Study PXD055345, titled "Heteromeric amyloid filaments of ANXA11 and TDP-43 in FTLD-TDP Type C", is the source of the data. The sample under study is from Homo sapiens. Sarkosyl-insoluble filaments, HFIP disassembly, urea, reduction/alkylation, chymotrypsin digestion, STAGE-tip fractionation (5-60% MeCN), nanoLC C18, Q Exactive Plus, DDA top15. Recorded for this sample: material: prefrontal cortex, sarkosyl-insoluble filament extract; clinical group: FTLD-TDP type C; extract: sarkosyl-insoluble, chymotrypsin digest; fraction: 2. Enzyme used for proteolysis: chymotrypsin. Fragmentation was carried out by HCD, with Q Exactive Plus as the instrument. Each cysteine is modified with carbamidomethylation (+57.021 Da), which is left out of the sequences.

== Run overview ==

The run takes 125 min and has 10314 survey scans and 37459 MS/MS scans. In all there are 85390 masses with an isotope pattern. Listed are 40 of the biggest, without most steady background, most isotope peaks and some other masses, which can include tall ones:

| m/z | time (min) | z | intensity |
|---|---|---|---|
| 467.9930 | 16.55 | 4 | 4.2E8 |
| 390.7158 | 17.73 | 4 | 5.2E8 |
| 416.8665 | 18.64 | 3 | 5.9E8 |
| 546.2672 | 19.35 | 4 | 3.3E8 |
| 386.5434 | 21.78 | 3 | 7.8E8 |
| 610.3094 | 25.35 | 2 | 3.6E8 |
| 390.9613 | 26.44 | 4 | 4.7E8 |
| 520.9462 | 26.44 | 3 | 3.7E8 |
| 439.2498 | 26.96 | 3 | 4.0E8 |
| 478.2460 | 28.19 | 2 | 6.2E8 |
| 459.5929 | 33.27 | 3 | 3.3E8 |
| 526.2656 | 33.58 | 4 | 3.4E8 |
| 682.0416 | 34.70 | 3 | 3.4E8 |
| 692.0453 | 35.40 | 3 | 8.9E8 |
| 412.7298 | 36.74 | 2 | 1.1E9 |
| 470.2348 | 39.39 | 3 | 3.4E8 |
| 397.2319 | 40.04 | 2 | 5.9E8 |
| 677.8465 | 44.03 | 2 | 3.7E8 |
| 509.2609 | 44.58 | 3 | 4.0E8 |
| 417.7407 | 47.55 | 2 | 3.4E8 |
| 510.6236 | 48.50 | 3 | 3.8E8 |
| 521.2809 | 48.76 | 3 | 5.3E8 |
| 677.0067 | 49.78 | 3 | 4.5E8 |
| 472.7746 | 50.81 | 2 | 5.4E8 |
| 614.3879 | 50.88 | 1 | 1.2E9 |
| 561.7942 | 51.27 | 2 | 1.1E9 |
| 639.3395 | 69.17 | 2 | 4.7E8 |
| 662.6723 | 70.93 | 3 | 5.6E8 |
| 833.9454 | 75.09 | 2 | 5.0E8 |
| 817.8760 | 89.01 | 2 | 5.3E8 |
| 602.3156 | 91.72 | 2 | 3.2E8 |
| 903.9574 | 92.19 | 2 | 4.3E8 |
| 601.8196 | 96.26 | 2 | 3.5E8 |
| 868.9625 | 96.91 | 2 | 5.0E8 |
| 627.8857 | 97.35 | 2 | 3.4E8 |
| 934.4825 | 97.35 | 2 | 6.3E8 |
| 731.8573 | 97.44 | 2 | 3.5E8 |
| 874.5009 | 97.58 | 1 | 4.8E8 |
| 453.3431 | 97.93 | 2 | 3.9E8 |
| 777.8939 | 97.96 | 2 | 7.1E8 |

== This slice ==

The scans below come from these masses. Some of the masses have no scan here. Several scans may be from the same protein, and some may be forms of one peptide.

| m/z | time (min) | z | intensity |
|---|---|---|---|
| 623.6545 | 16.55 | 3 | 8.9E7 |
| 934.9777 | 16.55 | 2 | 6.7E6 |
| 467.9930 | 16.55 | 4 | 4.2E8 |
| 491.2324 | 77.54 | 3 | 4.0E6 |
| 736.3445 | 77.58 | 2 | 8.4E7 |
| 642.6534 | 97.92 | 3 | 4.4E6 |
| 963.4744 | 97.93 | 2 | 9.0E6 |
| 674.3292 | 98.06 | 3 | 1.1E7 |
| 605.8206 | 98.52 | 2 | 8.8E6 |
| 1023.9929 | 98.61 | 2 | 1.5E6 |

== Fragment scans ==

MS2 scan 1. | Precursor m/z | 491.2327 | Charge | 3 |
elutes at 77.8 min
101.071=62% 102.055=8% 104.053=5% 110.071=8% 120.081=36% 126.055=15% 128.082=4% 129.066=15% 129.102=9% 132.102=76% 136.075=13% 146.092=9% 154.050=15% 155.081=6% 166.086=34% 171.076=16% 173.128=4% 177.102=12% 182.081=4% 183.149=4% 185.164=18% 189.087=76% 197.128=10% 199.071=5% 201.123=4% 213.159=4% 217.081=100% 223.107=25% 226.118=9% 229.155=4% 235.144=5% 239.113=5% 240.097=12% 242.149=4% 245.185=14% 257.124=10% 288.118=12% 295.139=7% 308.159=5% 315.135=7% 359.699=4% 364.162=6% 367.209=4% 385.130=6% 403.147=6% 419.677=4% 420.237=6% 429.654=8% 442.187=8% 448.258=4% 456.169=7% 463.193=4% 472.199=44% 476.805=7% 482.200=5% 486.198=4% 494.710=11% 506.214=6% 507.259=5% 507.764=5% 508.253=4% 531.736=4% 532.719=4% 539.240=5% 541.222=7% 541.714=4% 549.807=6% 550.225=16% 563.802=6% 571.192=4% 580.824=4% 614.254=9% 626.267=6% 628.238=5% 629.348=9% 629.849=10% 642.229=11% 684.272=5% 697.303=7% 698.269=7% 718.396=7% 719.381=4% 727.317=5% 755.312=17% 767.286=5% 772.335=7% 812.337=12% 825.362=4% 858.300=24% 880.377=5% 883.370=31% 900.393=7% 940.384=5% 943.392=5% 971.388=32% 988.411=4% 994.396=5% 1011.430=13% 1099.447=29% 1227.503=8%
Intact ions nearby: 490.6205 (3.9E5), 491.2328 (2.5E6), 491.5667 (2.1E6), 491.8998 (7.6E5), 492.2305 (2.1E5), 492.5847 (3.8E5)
ID: SEADASHCIQQIL (prob. 0.99)
Source protein: Calcium/calmodulin-dependent protein kinase type II subunit alpha (CAMK2A, Q9UQM7) (or a close relative)
Peaks accounted for:
| m/z | ion |
|---|---|
| 101.071 | imm. Q |
| 102.055 | imm. E |
| 110.071 | imm. H |
| 132.102 | y1 |
| 189.087 | a2 |
| 199.071 | b2-H2O |
| 217.081 | b2 |
| 245.185 | y2 |
| 288.118 | b3 |
| 385.130 | b4-H2O |
| 403.147 | b4 |
| 429.654 | b8++ |
| 456.169 | b5-H2O |
| 486.198 | b9++ |
| 539.240 | internal HCIQ |
| 541.222 | b10-H2O++ |
| 541.714 | b10-NH3++ |
| 550.225 | b10++ |
| 614.254 | b11++ |
| 698.269 | b7 |
| 858.300 | b8 |
| 943.392 | a9 |
| 971.388 | b9 |
| 1099.447 | b10 |
| 1227.503 | b11 |

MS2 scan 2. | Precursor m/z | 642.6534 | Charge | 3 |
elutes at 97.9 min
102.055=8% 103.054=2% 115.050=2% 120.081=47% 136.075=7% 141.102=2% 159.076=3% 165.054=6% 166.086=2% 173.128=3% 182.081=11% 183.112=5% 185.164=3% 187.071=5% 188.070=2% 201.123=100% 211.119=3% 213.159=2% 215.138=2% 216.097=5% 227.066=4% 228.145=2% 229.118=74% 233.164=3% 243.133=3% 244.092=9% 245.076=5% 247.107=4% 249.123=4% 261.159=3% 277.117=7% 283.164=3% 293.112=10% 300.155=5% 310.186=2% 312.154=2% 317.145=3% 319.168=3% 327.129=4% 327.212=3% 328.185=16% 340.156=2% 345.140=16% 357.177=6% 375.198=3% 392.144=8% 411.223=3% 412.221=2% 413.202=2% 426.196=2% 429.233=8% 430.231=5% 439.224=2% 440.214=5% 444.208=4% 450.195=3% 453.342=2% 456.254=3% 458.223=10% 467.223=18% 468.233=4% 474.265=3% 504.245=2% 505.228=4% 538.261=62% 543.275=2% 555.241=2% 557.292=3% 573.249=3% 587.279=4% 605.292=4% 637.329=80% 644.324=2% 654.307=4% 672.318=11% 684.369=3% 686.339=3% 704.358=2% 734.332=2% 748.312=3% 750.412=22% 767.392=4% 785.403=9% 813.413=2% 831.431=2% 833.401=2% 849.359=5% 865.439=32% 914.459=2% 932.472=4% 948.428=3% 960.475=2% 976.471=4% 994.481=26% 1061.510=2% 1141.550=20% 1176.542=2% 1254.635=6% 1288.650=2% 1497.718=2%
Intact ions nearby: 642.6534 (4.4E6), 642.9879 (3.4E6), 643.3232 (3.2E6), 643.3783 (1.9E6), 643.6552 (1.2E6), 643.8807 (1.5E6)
ID: DLVTGGELFEDIVAREY (prob. 0.99)
Source protein: Calcium/calmodulin-dependent protein kinase type II subunit alpha (CAMK2A, Q9UQM7) (or a close relative)
Peaks accounted for:
| m/z | ion |
|---|---|
| 102.055 | imm. E |
| 115.050 | internal GG |
| 120.081 | imm. F |
| 136.075 | imm. Y |
| 159.076 | internal TG |
| 182.081 | y1 |
| 185.164 | internal LV-CO |
| 187.071 | internal GE |
| 201.123 | a2 |
| 213.159 | internal LV |
| 215.138 | internal EL-CO |
| 216.097 | internal TGG |
| 227.066 | internal ED-H2O |
| 228.145 | internal AR |
| 229.118 | b2 |
| 233.164 | internal LF-CO |
| 243.133 | internal EL |
| 244.092 | internal GGE |
| 245.076 | internal ED |
| 249.123 | internal FE-CO |
| 261.159 | internal LF |
| 277.117 | internal FE |
| 293.112 | y2-H2O |
| 300.155 | internal GEL |
| 319.168 | y5++ |
| 327.212 | internal VAR |
| 328.185 | b3 |
| 345.140 | internal TGGE |
| 357.177 | internal GGEL |
| 392.144 | internal FED |
| 411.223 | b4-H2O |
| 429.233 | b4 |
| 450.195 | y3-NH3 |
| 456.254 | internal VARE |
| 467.223 | y3 |
| 505.228 | internal LFED |
| 538.261 | y4 |
| 543.275 | b6 |
| 637.329 | y5 |
| 644.324 | a7 |
| 654.307 | b7-H2O |
| 672.318 | b7 |
| 750.412 | y6 |
| 767.392 | b8-H2O |
| 785.403 | b8 |
| 865.439 | y7 |
| 914.459 | b9-H2O |
| 932.472 | b9 |
| 976.471 | y8-H2O |
| 994.481 | y8 |
| 1061.510 | b10 |
| 1141.550 | y9 |
| 1176.542 | b11 |
| 1254.635 | y10 |
| 1497.718 | y13 |

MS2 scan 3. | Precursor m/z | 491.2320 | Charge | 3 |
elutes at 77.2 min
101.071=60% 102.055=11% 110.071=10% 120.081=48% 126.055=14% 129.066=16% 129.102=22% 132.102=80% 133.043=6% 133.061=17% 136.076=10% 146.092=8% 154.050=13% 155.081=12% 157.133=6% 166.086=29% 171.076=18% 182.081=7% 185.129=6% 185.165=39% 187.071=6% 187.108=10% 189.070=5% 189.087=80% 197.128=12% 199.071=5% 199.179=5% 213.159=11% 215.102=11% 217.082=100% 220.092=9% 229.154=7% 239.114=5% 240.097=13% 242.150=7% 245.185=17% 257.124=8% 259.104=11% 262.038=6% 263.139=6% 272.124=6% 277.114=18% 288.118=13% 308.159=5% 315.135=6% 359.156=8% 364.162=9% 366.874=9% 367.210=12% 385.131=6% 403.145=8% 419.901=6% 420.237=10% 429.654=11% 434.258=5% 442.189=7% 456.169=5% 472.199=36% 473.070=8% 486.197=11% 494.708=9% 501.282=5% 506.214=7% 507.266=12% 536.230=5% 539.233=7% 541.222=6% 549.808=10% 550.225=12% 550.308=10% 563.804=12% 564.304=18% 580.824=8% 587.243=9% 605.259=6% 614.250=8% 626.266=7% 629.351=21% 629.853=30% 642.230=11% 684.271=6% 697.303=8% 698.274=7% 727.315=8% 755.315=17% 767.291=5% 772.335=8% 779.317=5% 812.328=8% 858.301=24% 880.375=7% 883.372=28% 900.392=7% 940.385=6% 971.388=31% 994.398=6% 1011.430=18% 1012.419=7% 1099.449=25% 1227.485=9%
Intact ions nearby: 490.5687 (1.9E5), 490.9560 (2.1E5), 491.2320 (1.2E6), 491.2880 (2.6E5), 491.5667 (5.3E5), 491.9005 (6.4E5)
The same precursor as scan 1. Shared peaks include scan 1's b8++, b9, b9++, b10, b10++, b11++, y1 and y2.
ID: SEADASHCIQQIL (prob. 0.99)
Source protein: Calcium/calmodulin-dependent protein kinase type II subunit alpha (CAMK2A, Q9UQM7) (or a close relative)
Peaks accounted for:
| m/z | ion |
|---|---|
| 101.071 | imm. Q |
| 102.055 | imm. E |
| 110.071 | imm. H |
| 132.102 | y1 |
| 133.043 | imm. C(cam) |
| 189.087 | a2 |
| 199.071 | b2-H2O |
| 217.082 | b2 |
| 245.185 | y2 |
| 288.118 | b3 |
| 385.131 | b4-H2O |
| 403.145 | b4 |
| 429.654 | b8++ |
| 456.169 | b5-H2O |
| 486.197 | b9++ |
| 541.222 | b10-H2O++ |
| 550.225 | b10++ |
| 614.250 | b11++ |
| 698.274 | b7 |
| 858.301 | b8 |
| 971.388 | b9 |
| 1099.449 | b10 |

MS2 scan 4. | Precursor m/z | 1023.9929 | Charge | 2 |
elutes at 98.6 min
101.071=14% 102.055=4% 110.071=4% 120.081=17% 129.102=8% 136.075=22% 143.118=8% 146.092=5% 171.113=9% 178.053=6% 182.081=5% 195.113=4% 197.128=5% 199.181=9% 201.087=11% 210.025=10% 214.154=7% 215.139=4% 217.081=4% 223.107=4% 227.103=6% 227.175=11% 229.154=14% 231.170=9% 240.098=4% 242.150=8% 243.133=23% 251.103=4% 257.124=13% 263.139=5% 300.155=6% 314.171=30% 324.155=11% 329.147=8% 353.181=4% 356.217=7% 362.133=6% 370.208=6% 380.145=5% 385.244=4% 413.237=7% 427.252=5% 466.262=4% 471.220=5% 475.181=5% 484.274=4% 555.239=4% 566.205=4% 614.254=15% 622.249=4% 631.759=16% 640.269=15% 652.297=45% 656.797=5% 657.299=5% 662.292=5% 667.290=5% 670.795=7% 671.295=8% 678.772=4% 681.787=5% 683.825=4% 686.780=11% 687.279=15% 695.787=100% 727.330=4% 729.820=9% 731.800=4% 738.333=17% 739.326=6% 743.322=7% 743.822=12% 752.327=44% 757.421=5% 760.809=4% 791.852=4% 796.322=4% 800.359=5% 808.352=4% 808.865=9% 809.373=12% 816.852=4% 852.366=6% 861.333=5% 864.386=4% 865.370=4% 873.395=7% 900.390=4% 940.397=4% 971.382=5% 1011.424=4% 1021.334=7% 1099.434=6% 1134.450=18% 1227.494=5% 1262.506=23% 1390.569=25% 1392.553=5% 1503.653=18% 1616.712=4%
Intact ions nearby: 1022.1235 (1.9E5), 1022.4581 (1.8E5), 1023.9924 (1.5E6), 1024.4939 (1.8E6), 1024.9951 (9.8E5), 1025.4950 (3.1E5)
ID: YSEADASHCIQQILEAVL (prob. 0.99)
Source protein: Calcium/calmodulin-dependent protein kinase type II subunit alpha (CAMK2A, Q9UQM7) (or a close relative)
Peaks accounted for:
| m/z | ion |
|---|---|
| 101.071 | imm. Q |
| 102.055 | imm. E |
| 110.071 | imm. H |
| 136.075 | imm. Y |
| 143.118 | internal AV-CO |
| 171.113 | internal AV |
| 199.181 | internal IL-CO |
| 201.087 | internal EA |
| 214.154 | internal IQ-CO |
| 215.139 | internal LE-CO |
| 217.081 | internal SE |
| 223.107 | a2 |
| 227.175 | internal IL |
| 231.170 | y2 |
| 242.150 | internal IQ |
| 243.133 | internal LE |
| 251.103 | b2 |
| 257.124 | internal QQ |
| 300.155 | internal EAV |
| 314.171 | internal LEA |
| 356.217 | internal ILE |
| 362.133 | b3-H2O |
| 370.208 | internal IQQ |
| 380.145 | b3 |
| 413.237 | y4-H2O |
| 427.252 | internal ILEA |
| 484.274 | internal QILE |
| 566.205 | b5 |
| 631.759 | b11++ |
| 686.780 | b12-H2O++ |
| 687.279 | b12-NH3++ |
| 695.787 | b12++ |
| 743.322 | b13-H2O++ |
| 743.822 | b13-NH3++ |
| 752.327 | b13++ |
| 800.359 | b14-NH3++ |
| 808.865 | b14++ |
| 809.373 | b14++ M+1 |
| 861.333 | b8 |
| 864.386 | b15-H2O++ |
| 873.395 | b15++ |
| 900.390 | b16-NH3++ |
| 1134.450 | b10 |
| 1262.506 | b11 |
| 1390.569 | b12 |
| 1503.653 | b13 |

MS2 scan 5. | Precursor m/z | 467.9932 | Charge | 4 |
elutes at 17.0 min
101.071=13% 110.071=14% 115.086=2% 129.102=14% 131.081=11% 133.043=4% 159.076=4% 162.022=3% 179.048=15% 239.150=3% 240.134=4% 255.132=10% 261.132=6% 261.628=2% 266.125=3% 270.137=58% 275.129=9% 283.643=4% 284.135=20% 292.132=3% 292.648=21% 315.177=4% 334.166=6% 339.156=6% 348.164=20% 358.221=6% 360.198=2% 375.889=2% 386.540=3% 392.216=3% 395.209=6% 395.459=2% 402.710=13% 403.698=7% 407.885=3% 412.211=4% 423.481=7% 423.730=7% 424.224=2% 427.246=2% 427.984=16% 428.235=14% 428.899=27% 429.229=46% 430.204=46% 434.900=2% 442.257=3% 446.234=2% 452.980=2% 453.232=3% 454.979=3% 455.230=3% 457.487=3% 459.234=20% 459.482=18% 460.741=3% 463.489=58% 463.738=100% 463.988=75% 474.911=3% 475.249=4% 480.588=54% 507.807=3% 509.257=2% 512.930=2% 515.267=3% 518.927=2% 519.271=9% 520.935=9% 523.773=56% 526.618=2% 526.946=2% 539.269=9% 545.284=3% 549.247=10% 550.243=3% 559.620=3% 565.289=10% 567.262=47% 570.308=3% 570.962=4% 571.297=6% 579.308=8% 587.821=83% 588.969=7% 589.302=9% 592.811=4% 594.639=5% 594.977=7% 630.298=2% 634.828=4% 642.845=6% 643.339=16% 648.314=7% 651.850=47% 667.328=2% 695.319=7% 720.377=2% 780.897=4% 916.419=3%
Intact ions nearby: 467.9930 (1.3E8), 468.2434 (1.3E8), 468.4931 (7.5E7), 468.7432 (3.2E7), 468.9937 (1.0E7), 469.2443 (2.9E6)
ID: SARDHQKLEREARIC (prob. 0.99)
Source protein: Calcium/calmodulin-dependent protein kinase type II subunit alpha (CAMK2A, Q9UQM7) (or a close relative)
Peaks accounted for:
| m/z | ion |
|---|---|
| 101.071 | imm. Q |
| 110.071 | imm. H |
| 131.081 | a2 |
| 133.043 | imm. C(cam) |
| 159.076 | b2 |
| 179.048 | y1 |
| 266.125 | internal HQ |
| 275.129 | b5-H2O++ |
| 284.135 | b5++ |
| 292.132 | y2 |
| 315.177 | b3 |
| 339.156 | b6-H2O++ |
| 348.164 | b6++ |
| 392.216 | y9+++ |
| 402.710 | y6++ |
| 403.698 | b7-NH3++ |
| 407.885 | b10+++ |
| 412.211 | b7++ |
| 430.204 | b4 |
| 434.900 | y10+++ |
| 446.234 | y14++++ |
| 463.489 | precursor-H2O++++ |
| 463.738 | precursor-NH3++++ |
| 463.988 | precursor-NH3++++ M+1 |
| 480.588 | y11+++ |
| 518.927 | y12+++ |
| 519.271 | y4 |
| 523.773 | y8++ |
| 526.618 | b13+++ |
| 539.269 | a5 |
| 549.247 | b5-H2O |
| 567.262 | b5 |
| 570.962 | y13+++ |
| 571.297 | y13+++ M+1 |
| 579.308 | y9-NH3++ |
| 587.821 | y9++ |
| 594.639 | y14+++ |
| 594.977 | y14+++ M+1 |
| 630.298 | y5-H2O |
| 642.845 | y10-H2O++ |
| 643.339 | y10-NH3++ |
| 648.314 | y5 |
| 651.850 | y10++ |
| 667.328 | b11-NH3++ |
| 695.319 | b6 |
| 720.377 | y11++ |
| 780.897 | b13-NH3++ |

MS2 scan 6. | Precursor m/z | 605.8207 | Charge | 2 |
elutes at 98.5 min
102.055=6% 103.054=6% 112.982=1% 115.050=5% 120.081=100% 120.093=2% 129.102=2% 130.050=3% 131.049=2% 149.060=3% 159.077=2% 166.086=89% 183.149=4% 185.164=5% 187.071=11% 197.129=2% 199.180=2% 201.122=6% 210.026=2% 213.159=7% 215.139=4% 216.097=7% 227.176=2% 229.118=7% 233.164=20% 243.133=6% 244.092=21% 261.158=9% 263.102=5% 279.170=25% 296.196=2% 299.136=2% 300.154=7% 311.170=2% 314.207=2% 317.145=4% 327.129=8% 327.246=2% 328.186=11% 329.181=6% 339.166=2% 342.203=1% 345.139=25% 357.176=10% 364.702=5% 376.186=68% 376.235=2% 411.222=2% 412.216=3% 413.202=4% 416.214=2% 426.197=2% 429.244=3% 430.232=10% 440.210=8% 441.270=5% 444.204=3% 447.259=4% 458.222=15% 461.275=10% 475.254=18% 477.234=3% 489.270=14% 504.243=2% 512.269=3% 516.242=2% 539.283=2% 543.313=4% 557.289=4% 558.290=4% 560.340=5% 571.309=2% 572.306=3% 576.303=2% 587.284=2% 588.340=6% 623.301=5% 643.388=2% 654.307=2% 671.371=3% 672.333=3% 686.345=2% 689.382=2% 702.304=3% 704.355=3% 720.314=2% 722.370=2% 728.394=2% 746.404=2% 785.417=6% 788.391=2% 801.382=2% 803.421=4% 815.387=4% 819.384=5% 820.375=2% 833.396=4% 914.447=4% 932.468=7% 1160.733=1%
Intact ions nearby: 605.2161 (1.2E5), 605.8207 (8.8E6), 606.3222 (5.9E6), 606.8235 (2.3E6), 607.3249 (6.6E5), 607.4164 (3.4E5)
ID: IFDLVTGGELF (prob. 0.99)
Source protein: Calcium/calmodulin-dependent protein kinase type II subunit alpha (CAMK2A, Q9UQM7)
Peaks accounted for:
| m/z | ion |
|---|---|
| 102.055 | imm. E |
| 115.050 | internal GG |
| 120.081 | imm. F |
| 159.077 | internal TG |
| 166.086 | y1 |
| 185.164 | internal LV-CO |
| 187.071 | internal GE |
| 201.122 | internal VT |
| 213.159 | internal LV |
| 215.139 | internal EL-CO |
| 216.097 | internal TGG |
| 229.118 | internal DL |
| 233.164 | a2 |
| 243.133 | internal EL |
| 244.092 | internal GGE |
| 261.158 | b2 |
| 263.102 | internal FD |
| 279.170 | y2 |
| 296.196 | internal LVT-H2O |
| 300.154 | internal GEL |
| 314.207 | internal LVT |
| 328.186 | internal DLV |
| 345.139 | internal TGGE |
| 357.176 | internal GGEL |
| 376.186 | b3 |
| 461.275 | a4 |
| 475.254 | internal FDLV |
| 489.270 | b4 |
| 504.243 | y5-H2O |
| 560.340 | a5 |
| 588.340 | b5 |
| 623.301 | y6 |
| 671.371 | b6-H2O |
| 689.382 | b6 |
| 704.355 | y7-H2O |
| 722.370 | y7 |
| 728.394 | b7-H2O |
| 746.404 | b7 |
| 785.417 | b8-H2O |
| 803.421 | b8 |
| 932.468 | b9 |

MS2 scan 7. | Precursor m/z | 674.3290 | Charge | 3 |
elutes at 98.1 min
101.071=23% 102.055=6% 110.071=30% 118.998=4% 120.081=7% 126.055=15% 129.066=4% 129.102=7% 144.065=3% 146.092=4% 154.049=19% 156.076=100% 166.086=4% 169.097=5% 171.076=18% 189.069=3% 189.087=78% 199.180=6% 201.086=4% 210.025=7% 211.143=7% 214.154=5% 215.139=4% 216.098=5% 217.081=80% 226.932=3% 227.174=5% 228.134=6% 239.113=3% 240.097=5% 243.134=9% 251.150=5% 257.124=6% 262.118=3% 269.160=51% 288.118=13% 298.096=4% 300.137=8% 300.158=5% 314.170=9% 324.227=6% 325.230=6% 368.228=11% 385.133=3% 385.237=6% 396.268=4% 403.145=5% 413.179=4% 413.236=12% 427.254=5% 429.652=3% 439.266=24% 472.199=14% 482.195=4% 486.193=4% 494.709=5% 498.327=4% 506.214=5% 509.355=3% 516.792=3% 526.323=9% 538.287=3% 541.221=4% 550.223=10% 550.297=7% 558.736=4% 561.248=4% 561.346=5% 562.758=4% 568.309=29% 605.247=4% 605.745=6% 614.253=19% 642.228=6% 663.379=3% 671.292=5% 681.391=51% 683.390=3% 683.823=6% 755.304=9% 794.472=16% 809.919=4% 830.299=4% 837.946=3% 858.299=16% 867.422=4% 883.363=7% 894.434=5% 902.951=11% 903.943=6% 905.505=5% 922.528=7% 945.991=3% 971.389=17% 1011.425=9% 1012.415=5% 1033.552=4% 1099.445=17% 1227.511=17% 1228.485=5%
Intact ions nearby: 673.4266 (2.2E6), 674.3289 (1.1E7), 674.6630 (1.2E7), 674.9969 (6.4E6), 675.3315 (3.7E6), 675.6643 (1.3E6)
Against scan 1, this peptide measures about 549.29 Da heavier. Recurring here: that scan's b8, b8++, b9, b9++, b10, b10++, b11 and b11++. Shifted by that mass: scan 1's y1 to 681.391 (y6 here), y2 to 794.472 (y7 here).
ID: SEADASHCIQQILEAVLH (prob. 0.99)
Source protein: Calcium/calmodulin-dependent protein kinase type II subunit alpha (CAMK2A, Q9UQM7) (or a close relative)
Peaks accounted for:
| m/z | ion |
|---|---|
| 101.071 | imm. Q |
| 102.055 | imm. E |
| 110.071 | imm. H |
| 156.076 | y1 |
| 189.087 | a2 |
| 199.180 | internal IL-CO |
| 201.086 | internal EA |
| 215.139 | internal LE-CO |
| 217.081 | b2 |
| 227.174 | internal IL |
| 243.134 | internal LE |
| 251.150 | y2-H2O |
| 257.124 | internal QQ |
| 269.160 | y2 |
| 288.118 | b3 |
| 298.096 | internal HC |
| 314.170 | internal LEA |
| 368.228 | y3 |
| 385.133 | b4-H2O |
| 403.145 | b4 |
| 413.236 | internal LEAV |
| 427.254 | internal ILEA |
| 429.652 | b8++ |
| 439.266 | y4 |
| 486.193 | b9++ |
| 516.792 | y9-H2O++ |
| 541.221 | b10-H2O++ |
| 550.223 | b10++ |
| 550.297 | y5-H2O |
| 568.309 | y5 |
| 605.247 | b11-H2O++ |
| 605.745 | b11-NH3++ |
| 614.253 | b11++ |
| 663.379 | y6-H2O |
| 681.391 | y6 |
| 794.472 | y7 |
| 809.919 | y14++ |
| 858.299 | b8 |
| 867.422 | y15++ |
| 894.434 | y16-NH3++ |
| 902.951 | y16++ |
| 905.505 | y8-NH3 |
| 922.528 | y8 |
| 971.389 | b9 |
| 1033.552 | y9-NH3 |
| 1099.445 | b10 |
| 1227.511 | b11 |

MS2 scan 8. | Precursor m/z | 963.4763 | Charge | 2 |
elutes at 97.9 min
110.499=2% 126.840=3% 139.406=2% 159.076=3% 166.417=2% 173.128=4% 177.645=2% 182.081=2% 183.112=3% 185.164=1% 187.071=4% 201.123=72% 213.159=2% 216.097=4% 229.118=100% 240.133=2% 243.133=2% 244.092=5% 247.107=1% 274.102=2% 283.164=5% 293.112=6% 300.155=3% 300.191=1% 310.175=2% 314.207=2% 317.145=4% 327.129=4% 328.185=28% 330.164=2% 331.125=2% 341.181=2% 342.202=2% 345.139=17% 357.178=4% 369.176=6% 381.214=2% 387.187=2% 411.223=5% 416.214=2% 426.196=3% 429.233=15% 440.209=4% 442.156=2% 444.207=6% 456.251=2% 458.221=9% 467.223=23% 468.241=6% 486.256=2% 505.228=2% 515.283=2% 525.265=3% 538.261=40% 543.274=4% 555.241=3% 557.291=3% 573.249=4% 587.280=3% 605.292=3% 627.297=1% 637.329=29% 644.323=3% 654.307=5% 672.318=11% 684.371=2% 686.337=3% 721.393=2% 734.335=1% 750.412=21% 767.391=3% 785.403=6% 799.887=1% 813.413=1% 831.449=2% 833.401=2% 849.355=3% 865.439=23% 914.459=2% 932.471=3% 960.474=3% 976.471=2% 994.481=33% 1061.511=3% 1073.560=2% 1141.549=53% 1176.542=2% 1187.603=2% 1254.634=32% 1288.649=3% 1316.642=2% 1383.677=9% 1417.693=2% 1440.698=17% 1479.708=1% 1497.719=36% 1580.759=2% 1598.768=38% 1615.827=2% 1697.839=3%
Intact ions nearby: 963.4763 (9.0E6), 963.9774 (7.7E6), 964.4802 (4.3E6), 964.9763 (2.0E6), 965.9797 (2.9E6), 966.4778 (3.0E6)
The same neutral mass as scan 2, in a different charge state and at about the same time. The peaks in common include that scan's y4, y5, y6, y7, y8, y9, y10 and y13.
ID: DLVTGGELFEDIVAREY (prob. 0.99)
Source protein: Calcium/calmodulin-dependent protein kinase type II subunit alpha (CAMK2A, Q9UQM7) (or a close relative)
Peaks accounted for:
| m/z | ion |
|---|---|
| 159.076 | internal TG |
| 182.081 | y1 |
| 185.164 | internal LV-CO |
| 187.071 | internal GE |
| 201.123 | a2 |
| 213.159 | internal LV |
| 216.097 | internal TGG |
| 229.118 | b2 |
| 243.133 | internal EL |
| 244.092 | internal GGE |
| 293.112 | y2-H2O |
| 300.155 | internal GEL |
| 300.191 | a3 |
| 310.175 | b3-H2O |
| 314.207 | internal LVT |
| 328.185 | b3 |
| 345.139 | internal TGGE |
| 357.178 | internal GGEL |
| 411.223 | b4-H2O |
| 429.233 | b4 |
| 467.223 | y3 |
| 468.241 | b5-H2O |
| 486.256 | b5 |
| 505.228 | internal LFED |
| 515.283 | a6 |
| 525.265 | b6-H2O |
| 538.261 | y4 |
| 543.274 | b6 |
| 637.329 | y5 |
| 644.323 | a7 |
| 654.307 | b7-H2O |
| 672.318 | b7 |
| 750.412 | y6 |
| 767.391 | b8-H2O |
| 785.403 | b8 |
| 799.887 | y14++ |
| 865.439 | y7 |
| 914.459 | b9-H2O |
| 932.471 | b9 |
| 976.471 | y8-H2O |
| 994.481 | y8 |
| 1061.511 | b10 |
| 1141.549 | y9 |
| 1176.542 | b11 |
| 1254.634 | y10 |
| 1383.677 | y11 |
| 1440.698 | y12 |
| 1479.708 | y13-H2O |
| 1497.719 | y13 |
| 1580.759 | y14-H2O |
| 1598.768 | y14 |
| 1615.827 | b15 |
| 1697.839 | y15 |

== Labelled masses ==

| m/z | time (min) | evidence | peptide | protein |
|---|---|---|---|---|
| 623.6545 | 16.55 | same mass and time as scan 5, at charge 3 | SARDHQKLEREARIC | CAMK2A (or a close relative) |
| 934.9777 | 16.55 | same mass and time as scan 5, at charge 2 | SARDHQKLEREARIC | CAMK2A (or a close relative) |
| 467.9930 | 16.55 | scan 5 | SARDHQKLEREARIC | CAMK2A (or a close relative) |
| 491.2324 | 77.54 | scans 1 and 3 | SEADASHCIQQIL | CAMK2A (or a close relative) |
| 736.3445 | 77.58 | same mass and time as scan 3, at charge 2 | SEADASHCIQQIL | CAMK2A (or a close relative) |
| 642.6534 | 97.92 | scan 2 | DLVTGGELFEDIVAREY | CAMK2A (or a close relative) |
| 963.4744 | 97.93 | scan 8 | DLVTGGELFEDIVAREY | CAMK2A (or a close relative) |
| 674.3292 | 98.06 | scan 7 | SEADASHCIQQILEAVLH | CAMK2A (or a close relative) |
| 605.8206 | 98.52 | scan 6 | IFDLVTGGELF | CAMK2A |
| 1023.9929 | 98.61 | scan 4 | YSEADASHCIQQILEAVL | CAMK2A (or a close relative) |

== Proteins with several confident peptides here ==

- Scans 1, 2, 3, 4, 5, 6, 7 and 8: 6 peptides of Calcium/calmodulin-dependent protein kinase type II subunit alpha (CAMK2A, Q9UQM7). These scans cover residues 50-64 and 88-125 of its 478 residues. 5 of the peptides could also come from a close relative.